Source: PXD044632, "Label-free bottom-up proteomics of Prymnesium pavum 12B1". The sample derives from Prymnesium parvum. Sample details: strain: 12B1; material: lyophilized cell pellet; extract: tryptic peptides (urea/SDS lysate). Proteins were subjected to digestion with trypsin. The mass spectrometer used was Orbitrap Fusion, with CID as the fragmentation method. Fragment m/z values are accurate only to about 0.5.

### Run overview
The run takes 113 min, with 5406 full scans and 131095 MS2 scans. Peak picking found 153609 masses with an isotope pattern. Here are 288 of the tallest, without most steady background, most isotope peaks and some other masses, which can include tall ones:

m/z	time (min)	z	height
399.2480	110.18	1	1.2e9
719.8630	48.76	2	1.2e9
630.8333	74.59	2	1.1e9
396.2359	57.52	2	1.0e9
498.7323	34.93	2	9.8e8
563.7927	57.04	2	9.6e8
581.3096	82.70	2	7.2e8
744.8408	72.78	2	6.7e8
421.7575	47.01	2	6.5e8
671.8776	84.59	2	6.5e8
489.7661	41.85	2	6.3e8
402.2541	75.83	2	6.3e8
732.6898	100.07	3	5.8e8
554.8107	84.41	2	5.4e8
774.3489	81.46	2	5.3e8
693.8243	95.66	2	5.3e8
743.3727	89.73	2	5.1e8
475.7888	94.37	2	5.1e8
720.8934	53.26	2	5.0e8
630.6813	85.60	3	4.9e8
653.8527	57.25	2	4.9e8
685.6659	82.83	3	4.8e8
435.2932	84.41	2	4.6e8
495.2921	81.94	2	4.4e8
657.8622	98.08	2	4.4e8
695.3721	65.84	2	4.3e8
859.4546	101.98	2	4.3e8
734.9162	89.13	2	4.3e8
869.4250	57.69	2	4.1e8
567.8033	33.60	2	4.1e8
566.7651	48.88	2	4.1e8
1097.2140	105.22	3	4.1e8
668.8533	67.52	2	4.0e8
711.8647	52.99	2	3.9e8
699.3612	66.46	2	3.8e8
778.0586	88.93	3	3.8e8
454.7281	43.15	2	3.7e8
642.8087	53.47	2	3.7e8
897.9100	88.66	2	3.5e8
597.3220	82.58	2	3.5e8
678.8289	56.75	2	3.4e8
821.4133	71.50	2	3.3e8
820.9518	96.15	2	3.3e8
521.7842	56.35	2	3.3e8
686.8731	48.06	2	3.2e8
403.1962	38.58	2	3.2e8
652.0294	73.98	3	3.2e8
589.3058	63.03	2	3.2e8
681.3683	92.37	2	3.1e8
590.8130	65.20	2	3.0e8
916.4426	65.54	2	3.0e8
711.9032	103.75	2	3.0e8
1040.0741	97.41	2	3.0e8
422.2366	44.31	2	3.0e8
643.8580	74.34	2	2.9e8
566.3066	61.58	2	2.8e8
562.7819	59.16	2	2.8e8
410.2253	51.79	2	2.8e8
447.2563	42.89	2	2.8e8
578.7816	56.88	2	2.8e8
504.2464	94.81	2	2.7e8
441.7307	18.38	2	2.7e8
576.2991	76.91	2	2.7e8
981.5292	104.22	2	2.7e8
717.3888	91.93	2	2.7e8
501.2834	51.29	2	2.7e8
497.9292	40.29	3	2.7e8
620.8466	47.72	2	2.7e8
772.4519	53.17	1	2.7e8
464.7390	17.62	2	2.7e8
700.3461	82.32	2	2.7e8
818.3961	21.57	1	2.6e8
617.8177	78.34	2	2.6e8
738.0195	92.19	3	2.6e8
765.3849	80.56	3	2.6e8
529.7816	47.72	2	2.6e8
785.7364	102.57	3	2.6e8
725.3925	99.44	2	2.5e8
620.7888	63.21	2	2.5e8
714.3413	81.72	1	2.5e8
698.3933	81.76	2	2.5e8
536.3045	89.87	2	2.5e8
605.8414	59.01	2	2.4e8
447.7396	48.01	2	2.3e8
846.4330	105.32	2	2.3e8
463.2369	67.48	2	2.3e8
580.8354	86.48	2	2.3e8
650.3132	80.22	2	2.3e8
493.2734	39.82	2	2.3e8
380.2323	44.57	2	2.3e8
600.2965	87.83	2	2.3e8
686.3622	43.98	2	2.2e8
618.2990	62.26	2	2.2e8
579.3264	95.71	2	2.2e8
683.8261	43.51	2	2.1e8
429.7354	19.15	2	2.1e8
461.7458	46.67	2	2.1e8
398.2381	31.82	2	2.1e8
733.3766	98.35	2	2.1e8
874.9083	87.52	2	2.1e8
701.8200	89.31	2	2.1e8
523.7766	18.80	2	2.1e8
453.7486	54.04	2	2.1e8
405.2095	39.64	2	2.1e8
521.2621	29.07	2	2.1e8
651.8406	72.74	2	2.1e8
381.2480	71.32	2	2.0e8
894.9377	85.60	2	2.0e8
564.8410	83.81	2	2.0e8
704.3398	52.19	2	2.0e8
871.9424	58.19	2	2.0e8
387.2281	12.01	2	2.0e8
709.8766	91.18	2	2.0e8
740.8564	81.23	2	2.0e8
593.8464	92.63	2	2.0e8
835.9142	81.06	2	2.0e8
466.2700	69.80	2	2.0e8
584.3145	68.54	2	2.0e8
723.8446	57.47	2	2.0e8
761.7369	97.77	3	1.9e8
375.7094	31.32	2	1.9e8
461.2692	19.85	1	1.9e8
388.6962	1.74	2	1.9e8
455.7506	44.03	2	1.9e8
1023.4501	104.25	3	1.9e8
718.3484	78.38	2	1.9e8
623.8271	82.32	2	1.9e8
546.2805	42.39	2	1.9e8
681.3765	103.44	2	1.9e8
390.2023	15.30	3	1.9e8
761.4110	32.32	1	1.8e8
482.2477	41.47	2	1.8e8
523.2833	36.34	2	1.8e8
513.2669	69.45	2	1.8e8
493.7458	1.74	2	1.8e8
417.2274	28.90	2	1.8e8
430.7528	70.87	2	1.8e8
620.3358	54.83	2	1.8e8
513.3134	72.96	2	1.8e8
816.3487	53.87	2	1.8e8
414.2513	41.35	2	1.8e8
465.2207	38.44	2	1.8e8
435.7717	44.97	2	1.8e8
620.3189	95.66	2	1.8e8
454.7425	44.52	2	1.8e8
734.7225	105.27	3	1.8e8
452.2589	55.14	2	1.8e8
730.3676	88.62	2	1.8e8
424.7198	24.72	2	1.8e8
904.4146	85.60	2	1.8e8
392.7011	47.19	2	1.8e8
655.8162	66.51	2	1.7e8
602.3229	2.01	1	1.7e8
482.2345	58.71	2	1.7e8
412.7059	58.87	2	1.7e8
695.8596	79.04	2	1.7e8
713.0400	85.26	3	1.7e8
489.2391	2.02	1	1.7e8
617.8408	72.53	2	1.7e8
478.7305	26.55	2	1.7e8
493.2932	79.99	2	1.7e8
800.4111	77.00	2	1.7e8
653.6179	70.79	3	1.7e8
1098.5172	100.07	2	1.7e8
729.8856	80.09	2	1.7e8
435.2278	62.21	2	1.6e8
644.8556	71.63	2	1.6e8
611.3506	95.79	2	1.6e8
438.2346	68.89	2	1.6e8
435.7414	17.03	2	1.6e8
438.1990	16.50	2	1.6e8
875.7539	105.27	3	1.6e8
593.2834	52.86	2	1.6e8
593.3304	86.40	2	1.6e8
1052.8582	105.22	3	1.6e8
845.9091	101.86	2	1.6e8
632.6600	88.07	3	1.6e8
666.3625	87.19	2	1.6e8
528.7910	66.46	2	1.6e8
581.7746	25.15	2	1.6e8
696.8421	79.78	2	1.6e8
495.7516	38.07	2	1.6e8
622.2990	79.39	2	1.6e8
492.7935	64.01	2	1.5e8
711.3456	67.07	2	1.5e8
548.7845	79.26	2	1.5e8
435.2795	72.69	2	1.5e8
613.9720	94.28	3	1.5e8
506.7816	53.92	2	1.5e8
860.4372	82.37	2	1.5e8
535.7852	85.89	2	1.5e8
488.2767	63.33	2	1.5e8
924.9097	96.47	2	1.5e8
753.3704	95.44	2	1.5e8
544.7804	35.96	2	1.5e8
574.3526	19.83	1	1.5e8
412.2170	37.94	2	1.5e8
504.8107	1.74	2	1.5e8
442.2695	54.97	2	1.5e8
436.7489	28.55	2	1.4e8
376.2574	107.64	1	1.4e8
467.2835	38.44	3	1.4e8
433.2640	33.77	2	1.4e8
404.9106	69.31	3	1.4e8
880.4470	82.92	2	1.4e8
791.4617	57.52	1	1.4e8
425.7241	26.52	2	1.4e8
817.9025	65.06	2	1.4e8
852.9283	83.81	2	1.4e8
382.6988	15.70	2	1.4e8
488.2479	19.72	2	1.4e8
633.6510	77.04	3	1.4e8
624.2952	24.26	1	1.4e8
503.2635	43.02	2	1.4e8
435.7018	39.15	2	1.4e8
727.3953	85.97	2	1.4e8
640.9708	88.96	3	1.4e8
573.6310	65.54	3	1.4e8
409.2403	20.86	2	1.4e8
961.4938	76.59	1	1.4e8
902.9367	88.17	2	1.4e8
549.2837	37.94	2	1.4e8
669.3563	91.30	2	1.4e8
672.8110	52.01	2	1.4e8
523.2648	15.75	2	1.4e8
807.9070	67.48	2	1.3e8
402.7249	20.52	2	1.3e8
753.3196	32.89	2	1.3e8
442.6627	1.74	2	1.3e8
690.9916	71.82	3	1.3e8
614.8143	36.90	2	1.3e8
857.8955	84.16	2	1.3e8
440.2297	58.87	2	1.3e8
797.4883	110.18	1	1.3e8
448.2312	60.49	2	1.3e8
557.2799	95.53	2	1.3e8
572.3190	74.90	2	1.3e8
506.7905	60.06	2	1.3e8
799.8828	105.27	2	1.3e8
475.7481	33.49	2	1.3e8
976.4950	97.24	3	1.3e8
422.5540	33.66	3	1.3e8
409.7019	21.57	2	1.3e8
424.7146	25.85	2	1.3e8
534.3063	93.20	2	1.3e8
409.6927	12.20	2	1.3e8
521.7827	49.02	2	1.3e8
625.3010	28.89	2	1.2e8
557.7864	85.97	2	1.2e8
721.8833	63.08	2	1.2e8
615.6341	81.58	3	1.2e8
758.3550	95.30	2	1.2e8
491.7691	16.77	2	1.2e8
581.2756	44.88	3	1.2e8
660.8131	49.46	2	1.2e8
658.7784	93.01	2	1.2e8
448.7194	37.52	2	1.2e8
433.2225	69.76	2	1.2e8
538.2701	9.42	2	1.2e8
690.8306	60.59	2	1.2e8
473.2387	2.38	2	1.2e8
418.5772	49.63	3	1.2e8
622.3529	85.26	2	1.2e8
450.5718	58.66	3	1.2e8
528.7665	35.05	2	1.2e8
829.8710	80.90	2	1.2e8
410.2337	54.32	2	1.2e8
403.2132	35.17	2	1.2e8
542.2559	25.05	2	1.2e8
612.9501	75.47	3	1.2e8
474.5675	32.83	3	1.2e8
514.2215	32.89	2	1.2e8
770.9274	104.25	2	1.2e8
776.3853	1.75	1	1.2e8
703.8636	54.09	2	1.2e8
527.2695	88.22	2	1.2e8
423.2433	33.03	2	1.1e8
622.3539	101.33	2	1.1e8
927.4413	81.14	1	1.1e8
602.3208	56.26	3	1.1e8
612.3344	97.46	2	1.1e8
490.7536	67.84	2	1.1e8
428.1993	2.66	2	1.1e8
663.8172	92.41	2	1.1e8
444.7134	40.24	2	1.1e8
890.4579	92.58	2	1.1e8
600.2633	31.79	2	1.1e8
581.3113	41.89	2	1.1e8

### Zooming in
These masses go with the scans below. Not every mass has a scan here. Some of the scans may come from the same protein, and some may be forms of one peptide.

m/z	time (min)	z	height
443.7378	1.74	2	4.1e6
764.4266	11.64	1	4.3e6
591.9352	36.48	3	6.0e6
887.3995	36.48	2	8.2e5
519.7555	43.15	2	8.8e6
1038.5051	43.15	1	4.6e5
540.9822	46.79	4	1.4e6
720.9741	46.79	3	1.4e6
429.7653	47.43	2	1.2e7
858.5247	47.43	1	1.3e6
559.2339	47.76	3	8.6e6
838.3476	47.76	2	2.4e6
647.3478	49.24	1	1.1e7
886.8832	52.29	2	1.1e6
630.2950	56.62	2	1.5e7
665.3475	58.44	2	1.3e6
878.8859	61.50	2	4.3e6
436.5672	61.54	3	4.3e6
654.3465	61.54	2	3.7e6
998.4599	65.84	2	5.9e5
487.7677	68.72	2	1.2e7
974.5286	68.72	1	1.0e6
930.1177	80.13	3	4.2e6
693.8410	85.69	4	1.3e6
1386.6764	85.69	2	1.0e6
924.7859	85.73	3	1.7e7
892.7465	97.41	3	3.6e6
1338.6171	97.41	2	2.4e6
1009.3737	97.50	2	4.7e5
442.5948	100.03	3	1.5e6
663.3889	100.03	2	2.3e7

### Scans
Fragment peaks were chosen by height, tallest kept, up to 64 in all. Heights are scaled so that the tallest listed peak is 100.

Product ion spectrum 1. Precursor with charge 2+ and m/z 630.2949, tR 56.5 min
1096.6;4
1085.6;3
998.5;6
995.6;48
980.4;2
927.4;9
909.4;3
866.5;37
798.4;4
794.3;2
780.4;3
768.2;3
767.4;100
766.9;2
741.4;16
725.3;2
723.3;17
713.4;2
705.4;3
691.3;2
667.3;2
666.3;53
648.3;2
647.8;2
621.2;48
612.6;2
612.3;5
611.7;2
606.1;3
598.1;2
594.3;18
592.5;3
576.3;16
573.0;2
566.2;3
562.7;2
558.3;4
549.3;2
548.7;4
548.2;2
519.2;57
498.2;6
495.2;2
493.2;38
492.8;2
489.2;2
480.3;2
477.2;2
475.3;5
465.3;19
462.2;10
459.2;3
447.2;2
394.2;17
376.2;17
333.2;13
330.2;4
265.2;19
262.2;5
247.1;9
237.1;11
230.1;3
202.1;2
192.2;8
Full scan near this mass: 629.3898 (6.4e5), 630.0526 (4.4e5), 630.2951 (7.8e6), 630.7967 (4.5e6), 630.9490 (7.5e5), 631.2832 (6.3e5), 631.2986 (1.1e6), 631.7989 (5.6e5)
Annotated peaks: a2 = 237.1, b2-18 = 247.1, y2 = 262.2, b2 = 265.2, y3 = 333.2, b3-18 = 376.2, b3 = 394.2, y4 = 462.2, a4 = 465.3, b4-18 = 475.3, b4 = 493.2, y9^2 = 498.2, y5 = 519.2, y10^2 = 548.7, b5-18 = 576.3, b5 = 594.3, precursor-18^2 = 621.2, y6-18 = 648.3, y6 = 666.3, y6 iso1 = 667.3, a6 = 713.4, b6-18 = 723.3, b6 = 741.4, y7 = 767.4, b7-18 = 780.4, b7 = 798.4, y8 = 866.5, b8-18 = 909.4, b8 = 927.4, b9-18 = 980.4, y9 = 995.6, b9 = 998.5, b10 = 1085.6, y10 = 1096.6
Shortlist:
* YTEVTFGEASR (confidence 99%)

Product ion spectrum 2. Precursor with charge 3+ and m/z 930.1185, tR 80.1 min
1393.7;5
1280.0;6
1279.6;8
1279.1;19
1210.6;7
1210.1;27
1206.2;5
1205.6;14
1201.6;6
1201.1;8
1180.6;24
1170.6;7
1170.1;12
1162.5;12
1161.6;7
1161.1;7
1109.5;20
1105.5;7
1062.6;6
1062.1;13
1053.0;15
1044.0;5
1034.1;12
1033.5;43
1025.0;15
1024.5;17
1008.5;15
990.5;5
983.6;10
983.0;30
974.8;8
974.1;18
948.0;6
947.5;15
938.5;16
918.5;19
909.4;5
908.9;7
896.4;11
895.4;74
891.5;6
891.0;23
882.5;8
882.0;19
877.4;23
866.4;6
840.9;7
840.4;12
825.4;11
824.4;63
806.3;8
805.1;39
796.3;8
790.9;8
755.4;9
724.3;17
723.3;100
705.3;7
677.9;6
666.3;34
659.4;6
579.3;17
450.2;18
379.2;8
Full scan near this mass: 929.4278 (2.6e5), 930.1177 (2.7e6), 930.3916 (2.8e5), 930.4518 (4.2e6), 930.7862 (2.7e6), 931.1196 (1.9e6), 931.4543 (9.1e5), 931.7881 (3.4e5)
Annotated peaks: y3 = 379.2, y4 = 450.2, y5 = 579.3, y6 = 666.3, y7-18 = 705.3, y7 = 723.3, y7 iso1 = 724.3, b14^2 = 755.4, b15^2 = 805.1, y8 = 824.4, y8 iso1 = 825.4, b16^2 = 840.4, y9-18 = 877.4, b17-18^2 = 882.0, b17^2 = 891.0, y9 = 895.4, y9 iso1 = 896.4, b18-18^2 = 938.5, b18^2 = 947.5, b19-18^2 = 974.1, b19^2 = 983.0, y10-18 = 990.5, y10 = 1008.5, b20-18^2 = 1024.5, b20^2 = 1033.5, b21-18^2 = 1053.0, b21^2 = 1062.1, b22^2 = 1105.5, y11 = 1109.5, y12-18 = 1162.5, b23^2 = 1170.1, y12 = 1180.6, y23-18^2 = 1201.1, b24^2 = 1205.6, y23^2 = 1210.1, b25^2 = 1279.1, y13 = 1279.6, y14 = 1393.7
Shortlist:
* AVAQPVSDDRDIQNVATIATGSEAM(+15.99)GR (confidence 99%)

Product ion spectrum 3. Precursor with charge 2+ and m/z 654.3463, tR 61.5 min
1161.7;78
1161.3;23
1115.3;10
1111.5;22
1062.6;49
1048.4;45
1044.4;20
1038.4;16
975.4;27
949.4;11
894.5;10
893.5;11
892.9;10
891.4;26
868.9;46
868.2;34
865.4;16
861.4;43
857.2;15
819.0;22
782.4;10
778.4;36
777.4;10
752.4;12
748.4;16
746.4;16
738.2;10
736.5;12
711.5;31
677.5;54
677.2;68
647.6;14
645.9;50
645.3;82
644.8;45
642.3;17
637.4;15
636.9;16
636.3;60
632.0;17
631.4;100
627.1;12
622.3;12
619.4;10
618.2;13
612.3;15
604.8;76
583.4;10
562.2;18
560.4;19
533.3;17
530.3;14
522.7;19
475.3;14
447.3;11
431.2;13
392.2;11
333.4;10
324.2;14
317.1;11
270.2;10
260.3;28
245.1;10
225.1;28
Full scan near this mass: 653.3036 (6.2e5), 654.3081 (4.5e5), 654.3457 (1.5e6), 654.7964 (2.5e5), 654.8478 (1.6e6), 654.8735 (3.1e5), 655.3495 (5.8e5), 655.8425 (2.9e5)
Annotated peaks: b2 = 270.2, y3 = 333.4, y4 = 447.3, y5 = 560.4, b4 = 562.2, y6 = 631.4, precursor-18^2 = 645.3, b5 = 677.2, y7 = 746.4, b6 = 748.4, b7 = 861.4, b8 = 975.4, y9 = 1038.4, b9-18 = 1044.4, b9 = 1062.6, b10 = 1161.7
Shortlist:
* LRYEDALNSVK (confidence 99%)

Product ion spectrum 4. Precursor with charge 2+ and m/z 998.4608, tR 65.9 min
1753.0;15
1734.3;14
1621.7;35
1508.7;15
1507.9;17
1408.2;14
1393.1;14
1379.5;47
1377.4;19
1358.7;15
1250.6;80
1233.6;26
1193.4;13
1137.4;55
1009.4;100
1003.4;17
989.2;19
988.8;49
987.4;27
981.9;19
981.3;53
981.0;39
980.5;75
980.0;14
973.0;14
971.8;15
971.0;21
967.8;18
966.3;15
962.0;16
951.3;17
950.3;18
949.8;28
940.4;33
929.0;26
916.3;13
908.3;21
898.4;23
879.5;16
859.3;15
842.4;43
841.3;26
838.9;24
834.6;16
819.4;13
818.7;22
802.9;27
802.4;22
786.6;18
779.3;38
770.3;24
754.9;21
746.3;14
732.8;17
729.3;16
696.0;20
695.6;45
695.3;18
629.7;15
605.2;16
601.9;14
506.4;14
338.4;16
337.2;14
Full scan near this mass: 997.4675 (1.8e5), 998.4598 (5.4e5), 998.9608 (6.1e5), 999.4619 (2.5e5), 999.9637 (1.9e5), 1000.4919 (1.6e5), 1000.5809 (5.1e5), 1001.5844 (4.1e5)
Annotated peaks: b6-17 = 729.3, b6 = 746.3, y13-18^2 = 802.4, b7-17 = 842.4, b7 = 859.3, y7 = 908.3, b8 = 987.4, y8 = 1009.4, y9 = 1137.4, y10 = 1250.6, y11 = 1379.5, y13 = 1621.7
Shortlist:
* FVQNQELQTC(+57.02)EFNNPK (confidence 99%)

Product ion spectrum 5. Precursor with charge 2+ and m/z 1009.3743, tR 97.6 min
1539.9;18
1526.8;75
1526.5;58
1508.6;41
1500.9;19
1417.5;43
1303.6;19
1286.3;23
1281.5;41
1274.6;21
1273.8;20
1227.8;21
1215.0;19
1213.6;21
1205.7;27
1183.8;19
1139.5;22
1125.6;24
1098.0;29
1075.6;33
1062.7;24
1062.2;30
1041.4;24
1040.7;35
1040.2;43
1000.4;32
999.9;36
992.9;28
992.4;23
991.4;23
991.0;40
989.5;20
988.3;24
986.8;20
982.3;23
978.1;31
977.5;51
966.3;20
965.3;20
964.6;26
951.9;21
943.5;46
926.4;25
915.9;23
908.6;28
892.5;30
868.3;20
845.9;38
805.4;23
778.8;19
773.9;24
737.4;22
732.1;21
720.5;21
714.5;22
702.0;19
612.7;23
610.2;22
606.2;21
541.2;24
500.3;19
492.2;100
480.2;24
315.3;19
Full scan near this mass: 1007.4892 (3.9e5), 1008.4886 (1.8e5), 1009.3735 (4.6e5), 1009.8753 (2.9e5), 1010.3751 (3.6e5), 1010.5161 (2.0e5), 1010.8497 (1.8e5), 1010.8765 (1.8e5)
Annotated peaks: y5 = 492.2, b6-18 = 714.5, y8 = 737.4, y9 = 868.3, precursor-18^2 = 999.9, y11 = 1040.2, b11 = 1281.5, y13 = 1286.3, y14 = 1417.5, b14-18 = 1508.6, b14 = 1526.5
Shortlist:
* EKEDVMMDDGMGGMPGGMM (confidence 90%)

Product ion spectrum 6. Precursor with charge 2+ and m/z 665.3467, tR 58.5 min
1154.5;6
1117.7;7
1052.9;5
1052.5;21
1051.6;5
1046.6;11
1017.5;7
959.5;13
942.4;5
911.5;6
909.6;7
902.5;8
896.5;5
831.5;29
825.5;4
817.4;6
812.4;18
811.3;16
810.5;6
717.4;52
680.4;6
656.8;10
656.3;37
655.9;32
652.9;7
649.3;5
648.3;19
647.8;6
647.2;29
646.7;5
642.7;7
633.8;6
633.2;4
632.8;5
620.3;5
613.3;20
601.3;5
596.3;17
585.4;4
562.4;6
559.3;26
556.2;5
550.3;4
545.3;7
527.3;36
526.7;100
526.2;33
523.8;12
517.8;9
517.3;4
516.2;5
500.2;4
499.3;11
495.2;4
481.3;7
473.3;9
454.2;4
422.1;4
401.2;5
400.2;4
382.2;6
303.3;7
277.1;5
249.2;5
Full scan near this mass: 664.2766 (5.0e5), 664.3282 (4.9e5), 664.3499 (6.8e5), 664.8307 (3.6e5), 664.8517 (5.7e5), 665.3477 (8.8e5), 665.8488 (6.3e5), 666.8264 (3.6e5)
Annotated peaks: y2 = 303.3, a5 = 400.2, y4 = 473.3, b6-18 = 481.3, b6 = 499.3, b6 iso1 = 500.2, y10^2 = 523.8, y11^2 = 559.3, a7 = 585.4, b7-17 = 596.3, b7 = 613.3, y5 = 620.3, precursor-18^2 = 656.3, y6 = 717.4, y7 = 831.5, b10-18 = 896.5, y8 = 902.5, y9-17 = 942.4, y9 = 959.5, y10 = 1046.6, y11 = 1117.7
Shortlist:
* LVASGANPM(+15.99)GLQR (confidence 99%)

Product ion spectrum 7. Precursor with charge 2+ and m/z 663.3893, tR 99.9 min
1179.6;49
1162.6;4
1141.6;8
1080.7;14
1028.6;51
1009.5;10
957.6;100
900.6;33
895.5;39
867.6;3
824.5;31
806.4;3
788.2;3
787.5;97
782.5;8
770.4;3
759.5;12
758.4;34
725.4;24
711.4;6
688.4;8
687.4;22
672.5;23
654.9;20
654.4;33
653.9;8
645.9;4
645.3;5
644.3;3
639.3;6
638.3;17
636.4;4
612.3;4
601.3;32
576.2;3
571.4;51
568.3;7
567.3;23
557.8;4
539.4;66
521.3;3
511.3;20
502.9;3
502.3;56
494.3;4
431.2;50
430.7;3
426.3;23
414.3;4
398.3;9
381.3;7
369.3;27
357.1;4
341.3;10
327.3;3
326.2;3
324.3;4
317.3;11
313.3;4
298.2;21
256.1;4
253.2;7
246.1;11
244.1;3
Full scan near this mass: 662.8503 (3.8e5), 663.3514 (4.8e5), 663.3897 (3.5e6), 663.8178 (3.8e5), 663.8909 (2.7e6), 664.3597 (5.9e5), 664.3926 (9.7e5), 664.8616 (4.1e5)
Annotated peaks: y2 = 246.1, b3 = 298.2, y3 = 317.3, a4 = 341.3, b4 = 369.3, a5 = 398.3, y4-17 = 414.3, b5 = 426.3, y4 = 431.2, y5 = 502.3, a6 = 511.3, b6-18 = 521.3, b6 = 539.4, y12^2 = 571.4, y6 = 601.3, b7-18 = 636.4, y7 = 672.5, b8 = 725.4, y8-17 = 770.4, y8 = 787.5, b9 = 824.5, a10 = 867.6, b10 = 895.5, y9 = 900.6, y10 = 957.6, b11 = 1009.5, y11 = 1028.6, b12 = 1080.7, y12 = 1141.6, b13-17 = 1162.6, b13 = 1179.6
Shortlist:
* ALLAGIDAVANAVK (confidence 99%)

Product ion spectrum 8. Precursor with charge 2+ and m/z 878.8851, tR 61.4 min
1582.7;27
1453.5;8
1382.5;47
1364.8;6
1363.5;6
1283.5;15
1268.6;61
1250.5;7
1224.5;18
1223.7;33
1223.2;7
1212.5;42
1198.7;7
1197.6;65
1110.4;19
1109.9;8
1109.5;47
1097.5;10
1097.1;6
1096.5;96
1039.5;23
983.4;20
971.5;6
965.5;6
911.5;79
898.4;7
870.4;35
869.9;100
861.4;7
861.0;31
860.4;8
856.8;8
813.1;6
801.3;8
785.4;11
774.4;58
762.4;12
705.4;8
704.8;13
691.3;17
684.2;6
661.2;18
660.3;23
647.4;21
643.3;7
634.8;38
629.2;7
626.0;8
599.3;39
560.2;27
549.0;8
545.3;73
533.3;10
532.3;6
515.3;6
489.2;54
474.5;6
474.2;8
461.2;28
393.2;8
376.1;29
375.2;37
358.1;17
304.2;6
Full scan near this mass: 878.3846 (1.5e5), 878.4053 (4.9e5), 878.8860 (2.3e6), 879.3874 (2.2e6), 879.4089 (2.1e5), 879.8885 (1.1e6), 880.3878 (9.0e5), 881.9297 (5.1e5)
Annotated peaks: y2 = 304.2, b3-18 = 358.1, y3 = 375.2, b3 = 376.1, a4 = 461.2, y4 = 474.2, b4 = 489.2, a5 = 532.3, y5 = 545.3, y10^2 = 549.0, b5 = 560.2, y11^2 = 599.3, y12-18^2 = 626.0, y12^2 = 634.8, b6-18 = 643.3, y6 = 660.3, y13^2 = 691.3, y7 = 774.4, precursor-18^2 = 869.9, y8 = 911.5, b9-18 = 965.5, b9 = 983.4, y9 = 1039.5, y10 = 1096.5, b10 = 1097.5, y11 = 1197.6, y11 iso1 = 1198.7, b11 = 1212.5, y12-18 = 1250.5, y12 = 1268.6, b12 = 1283.5, b13 = 1382.5, b14 = 1453.5, b15 = 1582.7
Shortlist:
* C(+39.99)TMIATGQHNDAVAER (confidence 70%)

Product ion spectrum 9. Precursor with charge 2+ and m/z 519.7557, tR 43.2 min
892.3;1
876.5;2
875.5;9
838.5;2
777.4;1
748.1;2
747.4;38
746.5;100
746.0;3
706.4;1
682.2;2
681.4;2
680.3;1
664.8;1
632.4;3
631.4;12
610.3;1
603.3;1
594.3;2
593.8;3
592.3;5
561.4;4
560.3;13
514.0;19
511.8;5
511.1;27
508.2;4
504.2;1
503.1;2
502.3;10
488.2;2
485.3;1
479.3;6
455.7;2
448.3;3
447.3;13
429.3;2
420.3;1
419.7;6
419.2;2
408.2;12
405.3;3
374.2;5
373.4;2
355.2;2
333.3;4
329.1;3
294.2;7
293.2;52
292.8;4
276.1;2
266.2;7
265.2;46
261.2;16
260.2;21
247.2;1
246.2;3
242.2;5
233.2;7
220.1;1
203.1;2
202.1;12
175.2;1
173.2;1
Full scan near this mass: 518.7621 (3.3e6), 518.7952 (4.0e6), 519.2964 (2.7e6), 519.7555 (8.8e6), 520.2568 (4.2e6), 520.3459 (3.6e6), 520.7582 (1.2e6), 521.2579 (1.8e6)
Against scan 3, the neutral mass is about 269.18 Da lighter. Recurring here: that scan's y3, y4, y5, y6 and y7. Shifted by that mass: scan 3's b4 to 293.2 (b2 here), b5 to 408.2 (b3 here), b6 to 479.3 (b4 here), b7 to 592.3 (b5 here).
Annotated peaks: y2 = 246.2, a2 = 265.2, b2-17 = 276.1, b2 = 293.2, y3 = 333.3, b3 = 408.2, y4 = 447.3, y4 iso1 = 448.3, b4 = 479.3, precursor-18^2 = 511.1, y5 = 560.3, y5 iso1 = 561.4, b5 = 592.3, y6 = 631.4, y6 iso1 = 632.4, y7 = 746.5, y7 iso1 = 747.4, y8 = 875.5, y8 iso1 = 876.5
Shortlist:
* YEDALNSVK (confidence 99%)

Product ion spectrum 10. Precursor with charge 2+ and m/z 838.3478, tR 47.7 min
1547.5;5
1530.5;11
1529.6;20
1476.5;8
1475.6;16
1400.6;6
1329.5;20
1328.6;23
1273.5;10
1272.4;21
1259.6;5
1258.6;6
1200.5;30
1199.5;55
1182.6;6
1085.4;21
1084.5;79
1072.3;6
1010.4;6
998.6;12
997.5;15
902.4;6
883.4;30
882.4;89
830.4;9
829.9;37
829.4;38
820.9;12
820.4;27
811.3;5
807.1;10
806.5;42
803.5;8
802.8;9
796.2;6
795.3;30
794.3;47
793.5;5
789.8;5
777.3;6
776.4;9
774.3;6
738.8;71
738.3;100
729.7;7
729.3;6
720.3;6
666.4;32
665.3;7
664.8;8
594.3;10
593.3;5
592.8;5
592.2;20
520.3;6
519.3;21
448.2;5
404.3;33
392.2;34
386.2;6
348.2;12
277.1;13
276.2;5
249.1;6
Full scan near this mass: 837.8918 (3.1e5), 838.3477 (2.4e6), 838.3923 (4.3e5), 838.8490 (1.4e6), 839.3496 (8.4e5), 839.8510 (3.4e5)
Annotated peaks: y2 = 276.2, b3 = 348.2, y3-18 = 386.2, y3 = 404.3, y4 = 519.3, y4 iso1 = 520.3, b5 = 592.2, y11^2 = 664.8, y5 = 666.4, y12-18^2 = 729.3, y12^2 = 738.3, b7-18 = 776.4, b7-18 iso1 = 777.3, b7 = 794.3, y13^2 = 802.8, precursor-18^2 = 829.4, y7 = 882.4, y7 iso1 = 883.4, y8 = 997.5, y8 iso1 = 998.6, b9 = 1010.4, y9 = 1084.5, y9 iso1 = 1085.4, y10-17 = 1182.6, y10 = 1199.5, y10 iso1 = 1200.5, b11 = 1272.4, b11 iso1 = 1273.5, y11 = 1328.6, y11 iso1 = 1329.5, b12 = 1400.6, y12 = 1475.6, y12 iso1 = 1476.5, b13 = 1529.6, b13 iso1 = 1530.5
Shortlist:
* AEFEDSDSEFDKEK (confidence 99%)

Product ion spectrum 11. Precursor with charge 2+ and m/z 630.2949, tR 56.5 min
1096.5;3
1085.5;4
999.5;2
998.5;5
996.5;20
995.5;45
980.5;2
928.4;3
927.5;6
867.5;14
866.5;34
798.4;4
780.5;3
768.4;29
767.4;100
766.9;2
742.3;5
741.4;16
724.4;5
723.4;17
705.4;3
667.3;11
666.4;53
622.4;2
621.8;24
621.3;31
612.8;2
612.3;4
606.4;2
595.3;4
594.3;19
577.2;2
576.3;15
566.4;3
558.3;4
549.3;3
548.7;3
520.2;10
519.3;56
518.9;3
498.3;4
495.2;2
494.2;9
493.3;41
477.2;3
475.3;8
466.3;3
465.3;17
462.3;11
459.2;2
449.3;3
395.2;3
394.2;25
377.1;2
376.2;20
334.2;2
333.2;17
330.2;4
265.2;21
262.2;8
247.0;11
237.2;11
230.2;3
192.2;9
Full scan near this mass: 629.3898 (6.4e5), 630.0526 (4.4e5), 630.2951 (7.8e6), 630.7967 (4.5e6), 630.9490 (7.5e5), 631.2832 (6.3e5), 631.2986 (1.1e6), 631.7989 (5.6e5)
The same precursor as scan 1 and at about the same time. Shared peaks include that scan's y4, y5, y6, y7, y8, y9, y9^2 and y10.
Annotated peaks: a2 = 237.2, b2-18 = 247.0, y2 = 262.2, b2 = 265.2, y3 = 333.2, b3-18 = 376.2, b3-18 iso1 = 377.1, b3 = 394.2, b3 iso1 = 395.2, y4 = 462.3, a4 = 465.3, b4-18 = 475.3, b4 = 493.3, b4 iso1 = 494.2, y9^2 = 498.3, y5 = 519.3, y5 iso1 = 520.2, a5 = 566.4, b5-18 = 576.3, b5-18 iso1 = 577.2, b5 = 594.3, b5 iso1 = 595.3, precursor-18^2 = 621.3, y6 = 666.4, y6 iso1 = 667.3, b6-18 = 723.4, b6-18 iso1 = 724.4, b6 = 741.4, b6 iso1 = 742.3, y7 = 767.4, y7 iso1 = 768.4, b7-18 = 780.5, b7 = 798.4, y8 = 866.5, y8 iso1 = 867.5, b8 = 927.5, b8 iso1 = 928.4, b9-18 = 980.5, y9 = 995.5, y9 iso1 = 996.5, b9 = 998.5, b9 iso1 = 999.5, b10 = 1085.5, y10 = 1096.5
Shortlist:
* YTEVTFGEASR (confidence 99%)

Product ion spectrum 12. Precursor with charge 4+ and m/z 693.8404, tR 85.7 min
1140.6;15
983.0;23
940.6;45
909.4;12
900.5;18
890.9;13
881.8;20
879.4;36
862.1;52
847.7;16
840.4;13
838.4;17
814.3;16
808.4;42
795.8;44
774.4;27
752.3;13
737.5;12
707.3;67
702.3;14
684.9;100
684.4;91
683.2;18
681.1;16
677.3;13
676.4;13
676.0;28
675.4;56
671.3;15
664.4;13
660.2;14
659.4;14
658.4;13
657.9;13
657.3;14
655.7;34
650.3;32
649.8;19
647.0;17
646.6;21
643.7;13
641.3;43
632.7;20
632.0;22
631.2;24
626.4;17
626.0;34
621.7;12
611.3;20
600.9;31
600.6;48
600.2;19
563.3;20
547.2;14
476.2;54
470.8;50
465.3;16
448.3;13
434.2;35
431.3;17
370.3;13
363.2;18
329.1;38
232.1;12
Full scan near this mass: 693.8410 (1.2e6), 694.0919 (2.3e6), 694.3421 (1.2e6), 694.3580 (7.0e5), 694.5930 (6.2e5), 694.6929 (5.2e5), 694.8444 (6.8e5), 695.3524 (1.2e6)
Compared with scan 2, the neutral mass is about 16.00 Da lighter. The peaks in common include that scan's b16^2, b17^2 and b19^2. Shifted by that mass: that scan's y3 to 363.2, y4 to 434.2, y5 to 563.3, y6 to 650.3, y7 to 707.3.
Annotated peaks: y2 = 232.1, y3 = 363.2, b4 = 370.3, y4 = 434.2, y5 = 563.3, y6 = 650.3, y7 = 707.3, y8 = 808.4, b16^2 = 840.4, y9 = 879.4, b17^2 = 890.9, b19^2 = 983.0
Shortlist:
* AVAQPVSDDRDIQNVATIATGSEAMGR (confidence 90%)

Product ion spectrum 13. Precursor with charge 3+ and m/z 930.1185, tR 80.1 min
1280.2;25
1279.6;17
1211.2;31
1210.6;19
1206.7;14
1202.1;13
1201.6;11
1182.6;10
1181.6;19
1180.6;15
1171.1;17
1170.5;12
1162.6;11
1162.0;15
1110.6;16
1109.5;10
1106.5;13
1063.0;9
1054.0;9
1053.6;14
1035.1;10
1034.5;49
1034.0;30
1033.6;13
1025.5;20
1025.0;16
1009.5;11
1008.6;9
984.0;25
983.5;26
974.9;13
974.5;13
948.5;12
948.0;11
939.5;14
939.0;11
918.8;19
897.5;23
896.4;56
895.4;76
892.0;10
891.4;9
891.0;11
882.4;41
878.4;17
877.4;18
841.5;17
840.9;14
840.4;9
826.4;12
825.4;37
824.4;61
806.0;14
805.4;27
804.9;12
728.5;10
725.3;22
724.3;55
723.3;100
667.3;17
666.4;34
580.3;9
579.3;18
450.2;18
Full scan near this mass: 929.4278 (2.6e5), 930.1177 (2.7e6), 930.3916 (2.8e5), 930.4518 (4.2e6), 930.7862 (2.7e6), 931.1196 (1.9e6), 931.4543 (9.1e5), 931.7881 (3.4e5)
Same precursor as scan 2 and at about the same time. The peaks in common include scan 2's y6, y7, y8, y9, y10, y11, y12 and y13.
Annotated peaks: y4 = 450.2, y5 = 579.3, y5 iso1 = 580.3, y6 = 666.4, y6 iso1 = 667.3, y7 = 723.3, y7 iso1 = 724.3, b15^2 = 804.9, y8 = 824.4, y8 iso1 = 825.4, b16^2 = 840.4, b17-18^2 or b17-17^2 = 882.4, b17^2 = 891.0, y9 = 895.4, b18^2 = 948.0, y10 = 1008.6, b20^2 = 1034.0, y11 = 1109.5, y12-18 = 1162.6, y12 = 1180.6, y13 = 1279.6
Shortlist:
* AVAQPVSDDRDIQNVATIATGSEAM(+15.99)GR (confidence 90%)

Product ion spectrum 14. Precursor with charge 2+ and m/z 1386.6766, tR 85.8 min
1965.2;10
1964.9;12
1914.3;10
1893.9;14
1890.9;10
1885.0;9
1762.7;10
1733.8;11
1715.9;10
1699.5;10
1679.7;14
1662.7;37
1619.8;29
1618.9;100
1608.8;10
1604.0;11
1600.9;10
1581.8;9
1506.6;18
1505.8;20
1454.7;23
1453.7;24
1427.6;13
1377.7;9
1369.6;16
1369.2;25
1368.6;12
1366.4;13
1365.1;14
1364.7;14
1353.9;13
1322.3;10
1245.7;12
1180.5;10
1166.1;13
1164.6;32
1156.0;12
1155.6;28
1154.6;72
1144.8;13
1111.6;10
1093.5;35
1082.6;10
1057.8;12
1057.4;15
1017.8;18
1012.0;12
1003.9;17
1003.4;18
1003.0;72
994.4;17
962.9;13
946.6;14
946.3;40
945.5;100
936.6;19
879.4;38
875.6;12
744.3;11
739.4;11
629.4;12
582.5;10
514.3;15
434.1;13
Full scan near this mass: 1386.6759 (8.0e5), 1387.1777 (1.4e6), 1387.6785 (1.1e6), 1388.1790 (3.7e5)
Compared with scan 2, this peptide measures about 16.00 Da lighter. Shifted by that mass: that scan's y4 to 434.1, y9 to 879.4, y11 to 1093.5, y12 to 1164.6.
Annotated peaks: y4 = 434.1, y9 = 879.4, y18^2 = 945.5, y19^2 = 1003.0, y11 = 1093.5, b11 = 1154.6, b11 iso1 = 1155.6, y12 = 1164.6, y13-18 = 1245.7, y15 = 1505.8, y16-18 = 1600.9, b15 = 1608.8, y16 = 1618.9, y16 iso1 = 1619.8, b16 = 1679.7, y17-18 = 1715.9, y17 = 1733.8, b18 = 1893.9, b19 = 1964.9
Shortlist:
* AVAQPVSDDRDIQNVATIATGSEAMGR (confidence 90%)

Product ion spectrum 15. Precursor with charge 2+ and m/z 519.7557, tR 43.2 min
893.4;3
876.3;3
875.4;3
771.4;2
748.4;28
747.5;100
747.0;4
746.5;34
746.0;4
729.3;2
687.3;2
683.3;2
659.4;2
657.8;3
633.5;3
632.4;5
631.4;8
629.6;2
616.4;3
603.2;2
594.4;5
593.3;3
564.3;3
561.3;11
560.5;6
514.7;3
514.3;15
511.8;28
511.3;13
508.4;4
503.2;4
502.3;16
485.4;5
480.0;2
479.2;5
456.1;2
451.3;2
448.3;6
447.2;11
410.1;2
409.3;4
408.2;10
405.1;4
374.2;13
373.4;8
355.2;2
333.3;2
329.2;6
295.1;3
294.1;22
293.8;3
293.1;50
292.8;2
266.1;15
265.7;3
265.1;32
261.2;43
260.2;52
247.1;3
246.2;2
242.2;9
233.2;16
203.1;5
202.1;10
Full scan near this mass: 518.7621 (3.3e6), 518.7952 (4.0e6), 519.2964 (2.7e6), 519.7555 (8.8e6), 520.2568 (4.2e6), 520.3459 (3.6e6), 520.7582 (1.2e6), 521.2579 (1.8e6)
Same precursor as scan 9 and at about the same time. Shared peaks include that scan's b3, b4, y2, y3, y4, y5, y6 and y7.
Annotated peaks: y2 = 246.2, a2 = 265.1, b2 = 293.1, y3 = 333.3, b3 = 408.2, y4 = 447.2, a4 = 451.3, b4 = 479.2, y5 = 560.5, a5 = 564.3, y6 = 631.4, y7 = 746.5
Shortlist:
* YEDALNSVK (confidence 99%)

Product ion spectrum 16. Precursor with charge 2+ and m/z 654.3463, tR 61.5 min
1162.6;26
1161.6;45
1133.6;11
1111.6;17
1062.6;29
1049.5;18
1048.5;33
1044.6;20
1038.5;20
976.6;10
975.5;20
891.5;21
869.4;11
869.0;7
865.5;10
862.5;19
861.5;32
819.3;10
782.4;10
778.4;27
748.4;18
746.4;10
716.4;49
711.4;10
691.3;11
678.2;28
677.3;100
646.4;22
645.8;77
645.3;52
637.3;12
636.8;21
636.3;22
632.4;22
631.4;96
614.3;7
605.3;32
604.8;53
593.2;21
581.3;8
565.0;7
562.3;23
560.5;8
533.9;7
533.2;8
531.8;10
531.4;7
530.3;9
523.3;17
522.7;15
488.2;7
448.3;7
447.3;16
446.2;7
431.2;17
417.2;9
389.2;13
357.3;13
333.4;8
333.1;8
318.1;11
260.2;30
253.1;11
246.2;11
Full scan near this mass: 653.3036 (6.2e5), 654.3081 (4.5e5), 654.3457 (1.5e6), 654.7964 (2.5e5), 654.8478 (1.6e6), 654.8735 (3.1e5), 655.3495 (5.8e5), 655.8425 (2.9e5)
Same precursor as scan 3 and at about the same time. Shared peaks include scan 3's b9, b10, y3, y4, y5, y6, y7 and y9.
Annotated peaks: y2 = 246.2, b2-17 = 253.1, y3 = 333.4, y4 = 447.3, y5 = 560.5, b4 = 562.3, b10^2 = 581.3, y6-17 = 614.3, y6 = 631.4, y6 iso1 = 632.4, precursor-18^2 = 645.3, b5 = 677.3, b5 iso1 = 678.2, y7 = 746.4, b6 = 748.4, b7 = 861.5, b7 iso1 = 862.5, b8 = 975.5, b8 iso1 = 976.6, y9 = 1038.5, b9-18 = 1044.6, b9 = 1062.6, b10 = 1161.6, b10 iso1 = 1162.6
Shortlist:
* LRYEDALNSVK (confidence 99%)

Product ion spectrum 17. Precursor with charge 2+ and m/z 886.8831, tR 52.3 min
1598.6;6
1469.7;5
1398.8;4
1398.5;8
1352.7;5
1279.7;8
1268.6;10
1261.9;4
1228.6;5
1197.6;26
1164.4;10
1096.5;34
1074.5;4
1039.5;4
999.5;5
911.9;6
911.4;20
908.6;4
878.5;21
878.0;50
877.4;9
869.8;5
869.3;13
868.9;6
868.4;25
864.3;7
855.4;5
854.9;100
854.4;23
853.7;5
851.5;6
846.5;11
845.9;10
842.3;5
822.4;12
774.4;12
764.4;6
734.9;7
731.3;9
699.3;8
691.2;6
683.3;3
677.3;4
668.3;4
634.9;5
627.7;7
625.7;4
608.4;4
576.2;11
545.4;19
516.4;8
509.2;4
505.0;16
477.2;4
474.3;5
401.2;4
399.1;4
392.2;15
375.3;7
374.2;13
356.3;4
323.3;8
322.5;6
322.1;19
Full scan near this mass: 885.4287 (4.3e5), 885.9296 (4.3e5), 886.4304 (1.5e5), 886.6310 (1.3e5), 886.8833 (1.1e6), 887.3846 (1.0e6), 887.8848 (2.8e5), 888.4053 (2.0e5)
Annotated peaks: b3-18 = 374.2, b3 = 392.2, y4 = 474.3, a4 = 477.2, b4 = 505.0, y5 = 545.4, b5 = 576.2, y12^2 = 634.9, b6 = 677.3, y7 = 774.4, precursor-18^2 = 878.0, y8 = 911.4, b9 = 999.5, y9 = 1039.5, y10 = 1096.5, y11 = 1197.6, b11 = 1228.6, y12 = 1268.6, b13 = 1398.5, b14 = 1469.7, b15 = 1598.6
Shortlist:
* C(+39.99)TM(+15.99)IATGQHNDAVAER (confidence 75%)

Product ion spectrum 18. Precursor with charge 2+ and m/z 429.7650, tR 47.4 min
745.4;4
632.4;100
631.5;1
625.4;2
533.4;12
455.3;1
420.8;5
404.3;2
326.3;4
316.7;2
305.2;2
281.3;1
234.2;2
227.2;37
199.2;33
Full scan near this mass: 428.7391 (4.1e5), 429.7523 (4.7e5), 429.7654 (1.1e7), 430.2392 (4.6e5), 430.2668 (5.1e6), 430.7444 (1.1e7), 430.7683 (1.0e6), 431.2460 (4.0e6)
Annotated peaks: a2 = 199.2, b2 = 227.2, y2 = 234.2, y3 = 305.2, b3 = 326.3, y4 = 404.3, precursor-18^2 = 420.8, b4 = 455.3, y5 = 533.4, b6 = 625.4, y6 = 632.4, y7 = 745.4
Shortlist:
* LLVEVASK (confidence 99%)

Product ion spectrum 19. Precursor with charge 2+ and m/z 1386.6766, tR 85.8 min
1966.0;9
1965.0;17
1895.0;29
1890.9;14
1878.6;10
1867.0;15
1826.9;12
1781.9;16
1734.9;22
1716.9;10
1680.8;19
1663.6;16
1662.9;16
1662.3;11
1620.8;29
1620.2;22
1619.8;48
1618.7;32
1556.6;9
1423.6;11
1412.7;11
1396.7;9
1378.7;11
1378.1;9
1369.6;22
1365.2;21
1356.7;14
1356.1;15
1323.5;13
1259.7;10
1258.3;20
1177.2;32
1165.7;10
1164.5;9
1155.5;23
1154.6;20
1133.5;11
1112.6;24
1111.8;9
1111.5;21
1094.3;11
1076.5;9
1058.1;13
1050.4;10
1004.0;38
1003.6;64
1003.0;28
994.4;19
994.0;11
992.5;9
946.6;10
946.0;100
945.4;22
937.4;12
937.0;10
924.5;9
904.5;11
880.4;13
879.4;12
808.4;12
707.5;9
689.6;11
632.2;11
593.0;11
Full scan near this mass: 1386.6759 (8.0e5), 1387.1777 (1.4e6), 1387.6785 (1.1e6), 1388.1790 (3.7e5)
The same precursor as scan 14 and at about the same time. Recurring here: that scan's b11, b19, y9, y12, y16, y18^2 and y19^2.
Annotated peaks: y6-18 or y13^2 = 632.2, y14^2 or b13-18^2 = 689.6, y7 = 707.5, y8 = 808.4, y9 = 879.4, y18^2 = 945.4, y10 = 992.5, y19^2 = 1003.0, y11-17 = 1076.5, b11 = 1154.6, y12 = 1164.5, y16 = 1618.7, b16-17 = 1662.9, y17-17 = 1716.9, b19 = 1965.0, b19 iso1 = 1966.0
Shortlist:
* AVAQPVSDDRDIQNVATIATGSEAMGR (confidence 90%)

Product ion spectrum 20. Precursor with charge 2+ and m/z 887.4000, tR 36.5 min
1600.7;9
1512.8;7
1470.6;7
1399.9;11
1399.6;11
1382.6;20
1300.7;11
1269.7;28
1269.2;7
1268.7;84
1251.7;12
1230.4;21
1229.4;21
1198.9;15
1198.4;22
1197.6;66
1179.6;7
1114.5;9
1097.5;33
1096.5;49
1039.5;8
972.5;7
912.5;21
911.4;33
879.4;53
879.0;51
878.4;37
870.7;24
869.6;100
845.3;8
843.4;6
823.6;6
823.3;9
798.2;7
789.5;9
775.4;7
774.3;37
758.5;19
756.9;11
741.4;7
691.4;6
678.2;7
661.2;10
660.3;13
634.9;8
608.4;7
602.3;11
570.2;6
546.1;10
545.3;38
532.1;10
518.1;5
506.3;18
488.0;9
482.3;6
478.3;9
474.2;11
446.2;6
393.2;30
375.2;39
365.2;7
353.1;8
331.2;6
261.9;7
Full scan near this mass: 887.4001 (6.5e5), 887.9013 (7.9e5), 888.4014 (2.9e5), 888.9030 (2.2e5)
Annotated peaks: b2 = 261.9, a3 = 365.2, y3 = 375.2, b3 = 393.2, y4 = 474.2, a4 = 478.3, b4 = 506.3, y5 = 545.3, y5 iso1 = 546.1, y12^2 = 634.9, y6 or b6-18 = 660.3, b6 = 678.2, y14^2 = 756.9, y7 = 774.3, y7 iso1 = 775.4, b8-18 = 845.3, precursor-18^2 = 878.4, precursor-17^2 = 879.4, y8 = 911.4, y8 iso1 = 912.5, a9 = 972.5, y9 = 1039.5, y10 = 1096.5, y10 iso1 = 1097.5, b10 = 1114.5, y11-18 = 1179.6, y11 = 1197.6, y11 iso1 = 1198.4, b11 = 1229.4, b11 iso1 = 1230.4, y12 = 1268.7, b12 = 1300.7, b13-17 = 1382.6, b13 = 1399.6, b14 = 1470.6, y14 = 1512.8
Shortlist:
* C(+57.02)TMIATGQHNDAVAER (confidence 99%)

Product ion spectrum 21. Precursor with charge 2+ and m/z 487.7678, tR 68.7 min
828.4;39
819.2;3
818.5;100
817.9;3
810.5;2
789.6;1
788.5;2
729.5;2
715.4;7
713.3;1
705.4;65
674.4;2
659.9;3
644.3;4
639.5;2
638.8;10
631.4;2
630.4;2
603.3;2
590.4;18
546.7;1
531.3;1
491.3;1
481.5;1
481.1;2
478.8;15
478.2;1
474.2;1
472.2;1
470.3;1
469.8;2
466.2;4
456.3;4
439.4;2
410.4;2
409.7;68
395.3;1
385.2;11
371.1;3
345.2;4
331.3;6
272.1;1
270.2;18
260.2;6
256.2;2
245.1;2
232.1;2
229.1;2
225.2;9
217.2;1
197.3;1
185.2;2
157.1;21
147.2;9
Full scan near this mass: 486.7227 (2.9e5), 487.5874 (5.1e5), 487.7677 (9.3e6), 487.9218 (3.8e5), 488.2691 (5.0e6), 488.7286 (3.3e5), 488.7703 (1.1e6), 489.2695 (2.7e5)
Annotated peaks: y1 = 147.2, b2 = 157.1, y2 = 260.2, b3 = 270.2, y3 = 331.3, b4 = 385.2, y7^2 = 409.7, a5 = 456.3, b5-18 = 466.2, precursor-18^2 = 478.8, y5 = 590.4, b6 = 644.3, y6 = 705.4, b7 = 715.4, y7 = 818.5, b8 = 828.4
Shortlist:
* GVLDVC(+57.02)AIK (confidence 99%)

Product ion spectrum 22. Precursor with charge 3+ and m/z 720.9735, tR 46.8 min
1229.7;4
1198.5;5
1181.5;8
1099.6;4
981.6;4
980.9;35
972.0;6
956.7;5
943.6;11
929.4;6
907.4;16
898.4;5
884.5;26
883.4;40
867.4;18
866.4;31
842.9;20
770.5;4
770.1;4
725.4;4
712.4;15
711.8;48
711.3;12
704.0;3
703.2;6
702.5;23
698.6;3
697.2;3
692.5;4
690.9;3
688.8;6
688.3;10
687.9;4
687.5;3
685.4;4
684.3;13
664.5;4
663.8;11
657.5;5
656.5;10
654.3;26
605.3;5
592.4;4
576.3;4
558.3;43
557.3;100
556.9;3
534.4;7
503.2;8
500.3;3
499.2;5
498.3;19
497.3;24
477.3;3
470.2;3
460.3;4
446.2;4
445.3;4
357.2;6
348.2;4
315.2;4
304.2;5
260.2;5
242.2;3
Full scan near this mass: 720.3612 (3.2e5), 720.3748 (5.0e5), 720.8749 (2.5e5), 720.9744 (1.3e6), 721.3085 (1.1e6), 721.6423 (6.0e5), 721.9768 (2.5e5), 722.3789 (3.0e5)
Relative to scan 10, this peptide measures about 485.22 Da heavier. Shared peaks include scan 10's b3 and b5. Moved by the same mass, divided by the ion's charge: scan 10's y11^2 to 907.4 (y15^2 here), y12^2 to 980.9 (y16^2 here).
Annotated peaks: y2 = 304.2, b3 = 348.2, y7^2 = 445.3, b4 = 477.3, y9^2 = 576.3, b5 = 592.4, y16^3 = 654.3, y11^2 = 684.3, y14^2 = 842.9, y15^2 = 907.4, b16^2 = 929.4, y16^2 = 980.9
Shortlist:
* AEFEDSDSEFDKEKAEER (confidence 90%)

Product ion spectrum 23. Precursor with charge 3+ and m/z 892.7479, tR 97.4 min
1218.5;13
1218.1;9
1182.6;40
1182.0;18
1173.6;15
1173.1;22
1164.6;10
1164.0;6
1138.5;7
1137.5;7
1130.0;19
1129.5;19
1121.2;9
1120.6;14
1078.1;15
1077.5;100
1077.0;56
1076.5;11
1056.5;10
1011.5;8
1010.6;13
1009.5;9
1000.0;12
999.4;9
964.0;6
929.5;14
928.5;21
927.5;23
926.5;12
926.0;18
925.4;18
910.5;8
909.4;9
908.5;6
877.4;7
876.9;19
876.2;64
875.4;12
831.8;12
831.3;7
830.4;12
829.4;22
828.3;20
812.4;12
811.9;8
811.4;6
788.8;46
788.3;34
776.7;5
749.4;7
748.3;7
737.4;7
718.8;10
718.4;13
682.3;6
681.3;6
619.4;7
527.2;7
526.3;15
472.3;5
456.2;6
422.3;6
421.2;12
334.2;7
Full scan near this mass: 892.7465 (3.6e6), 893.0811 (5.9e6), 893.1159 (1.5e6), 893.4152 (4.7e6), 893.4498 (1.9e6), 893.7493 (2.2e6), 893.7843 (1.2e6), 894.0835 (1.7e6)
Relative to scan 4, the neutral mass is about 680.31 Da heavier. Shared peaks include that scan's y7, y8 and y9.
Annotated peaks: b3 = 334.2, b4 = 421.2, y4 = 472.3, y5 = 619.4, b6 = 681.3, y6 = 748.3, b7 = 828.3, y14^2 = 875.4, y7 = 908.5, b8-18 = 909.4, y15^2 = 925.4, b8 = 927.5, y8 = 1009.5, y9 = 1137.5
Shortlist:
* GYISPYFVQNQELQTC(+57.02)EFNNPK (confidence 90%)

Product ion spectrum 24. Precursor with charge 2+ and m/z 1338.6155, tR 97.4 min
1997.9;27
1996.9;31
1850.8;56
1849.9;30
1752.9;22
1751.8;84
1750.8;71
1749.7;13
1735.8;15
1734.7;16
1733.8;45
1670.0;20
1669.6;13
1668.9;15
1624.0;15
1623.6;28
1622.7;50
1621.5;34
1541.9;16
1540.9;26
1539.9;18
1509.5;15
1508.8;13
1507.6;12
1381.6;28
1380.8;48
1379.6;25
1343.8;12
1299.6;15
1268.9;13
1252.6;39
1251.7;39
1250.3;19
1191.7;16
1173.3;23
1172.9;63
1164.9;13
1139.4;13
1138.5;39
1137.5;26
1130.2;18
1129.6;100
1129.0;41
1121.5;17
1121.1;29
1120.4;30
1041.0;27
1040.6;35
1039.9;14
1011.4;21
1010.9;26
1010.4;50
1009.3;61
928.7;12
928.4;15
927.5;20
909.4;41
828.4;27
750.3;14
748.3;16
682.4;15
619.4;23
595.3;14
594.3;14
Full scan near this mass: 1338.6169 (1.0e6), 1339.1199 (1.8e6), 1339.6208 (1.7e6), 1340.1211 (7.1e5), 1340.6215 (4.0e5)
Same neutral mass as scan 23, in a different charge state and at about the same time. Recurring here: that scan's b7, b8, y5, y6, y8 and y9.
Annotated peaks: y5 = 619.4, y6 = 748.3, b7 = 828.4, b8-18 = 909.4, b8 = 927.5, b8 iso1 = 928.4, y8 = 1009.3, y8 iso1 = 1010.4, y18^2 = 1129.0, y9 = 1137.5, y10 = 1250.3, y11 = 1379.6, y12 = 1507.6, b13 = 1539.9, y13 = 1621.5, y14 = 1749.7, b15-18 = 1750.8
Shortlist:
* GYISPYFVQNQELQTC(+57.02)EFNNPK (confidence 99%)

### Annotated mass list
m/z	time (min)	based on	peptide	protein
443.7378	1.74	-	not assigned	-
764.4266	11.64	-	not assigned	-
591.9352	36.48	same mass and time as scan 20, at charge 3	C(+57.02)TMIATGQHNDAVAER	Uncharacterized protein (A0AB34JUF9)
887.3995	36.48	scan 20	C(+57.02)TMIATGQHNDAVAER	Uncharacterized protein (A0AB34JUF9)
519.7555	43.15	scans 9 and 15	YEDALNSVK	Uncharacterized protein (A0AB34JUF9)
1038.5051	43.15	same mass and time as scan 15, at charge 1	YEDALNSVK	Uncharacterized protein (A0AB34JUF9)
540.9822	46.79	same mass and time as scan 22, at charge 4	AEFEDSDSEFDKEKAEER	Uncharacterized protein (A0AB34JUF9)
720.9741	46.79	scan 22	AEFEDSDSEFDKEKAEER	Uncharacterized protein (A0AB34JUF9)
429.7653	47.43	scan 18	LLVEVASK	Uncharacterized protein (A0AB34JUF9)
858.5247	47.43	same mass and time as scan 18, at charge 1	LLVEVASK	Uncharacterized protein (A0AB34JUF9)
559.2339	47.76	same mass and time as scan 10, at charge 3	AEFEDSDSEFDKEK	Uncharacterized protein (A0AB34JUF9)
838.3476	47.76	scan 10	AEFEDSDSEFDKEK	Uncharacterized protein (A0AB34JUF9)
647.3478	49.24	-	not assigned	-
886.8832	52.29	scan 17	C(+39.99)TM(+15.99)IATGQHNDAVAER (uncertain)	Uncharacterized protein (A0AB34JUF9), if the peptide is right
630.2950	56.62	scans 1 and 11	YTEVTFGEASR	Uncharacterized protein (A0AB34JUF9)
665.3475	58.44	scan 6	LVASGANPM(+15.99)GLQR	Uncharacterized protein (A0AB34JUF9)
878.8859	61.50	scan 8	C(+39.99)TMIATGQHNDAVAER (uncertain)	Uncharacterized protein (A0AB34JUF9), if the peptide is right
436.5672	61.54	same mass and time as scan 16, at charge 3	LRYEDALNSVK	Uncharacterized protein (A0AB34JUF9)
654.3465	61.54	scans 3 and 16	LRYEDALNSVK	Uncharacterized protein (A0AB34JUF9)
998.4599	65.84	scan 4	FVQNQELQTC(+57.02)EFNNPK	Uncharacterized protein (A0AB34JUF9)
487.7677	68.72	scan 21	GVLDVC(+57.02)AIK	Uncharacterized protein (A0AB34JUF9)
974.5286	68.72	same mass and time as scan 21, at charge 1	GVLDVC(+57.02)AIK	Uncharacterized protein (A0AB34JUF9)
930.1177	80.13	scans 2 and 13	AVAQPVSDDRDIQNVATIATGSEAM(+15.99)GR	Uncharacterized protein (A0AB34JUF9)
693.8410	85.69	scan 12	AVAQPVSDDRDIQNVATIATGSEAMGR	Uncharacterized protein (A0AB34JUF9)
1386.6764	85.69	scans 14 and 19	AVAQPVSDDRDIQNVATIATGSEAMGR	Uncharacterized protein (A0AB34JUF9)
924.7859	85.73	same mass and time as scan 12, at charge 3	AVAQPVSDDRDIQNVATIATGSEAMGR	Uncharacterized protein (A0AB34JUF9)
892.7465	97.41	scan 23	GYISPYFVQNQELQTC(+57.02)EFNNPK	Uncharacterized protein (A0AB34JUF9)
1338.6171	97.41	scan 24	GYISPYFVQNQELQTC(+57.02)EFNNPK	Uncharacterized protein (A0AB34JUF9)
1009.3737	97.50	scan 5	EKEDVMMDDGMGGMPGGMM	Uncharacterized protein (A0AB34JUF9)
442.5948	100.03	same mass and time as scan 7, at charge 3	ALLAGIDAVANAVK	Uncharacterized protein (A0AB34JUF9)
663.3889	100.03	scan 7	ALLAGIDAVANAVK	Uncharacterized protein (A0AB34JUF9)

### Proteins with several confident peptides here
- Scans 1, 2, 3, 4, 5, 6, 7, 9, 10, 11, 12, 13, 14, 15, 16, 18, 19, 20, 21, 22, 23 and 24: 14 peptides of Uncharacterized protein (AB1Y20_020727, A0AB34JUF9). These scans cover residues 28-38, 40-53, 98-105, 131-143, 158-184, 222-243, 293-301, 354-369, 375-392, 418-428 and 574-592 of its 592 residues. Scans 8 and 17 may belong here too.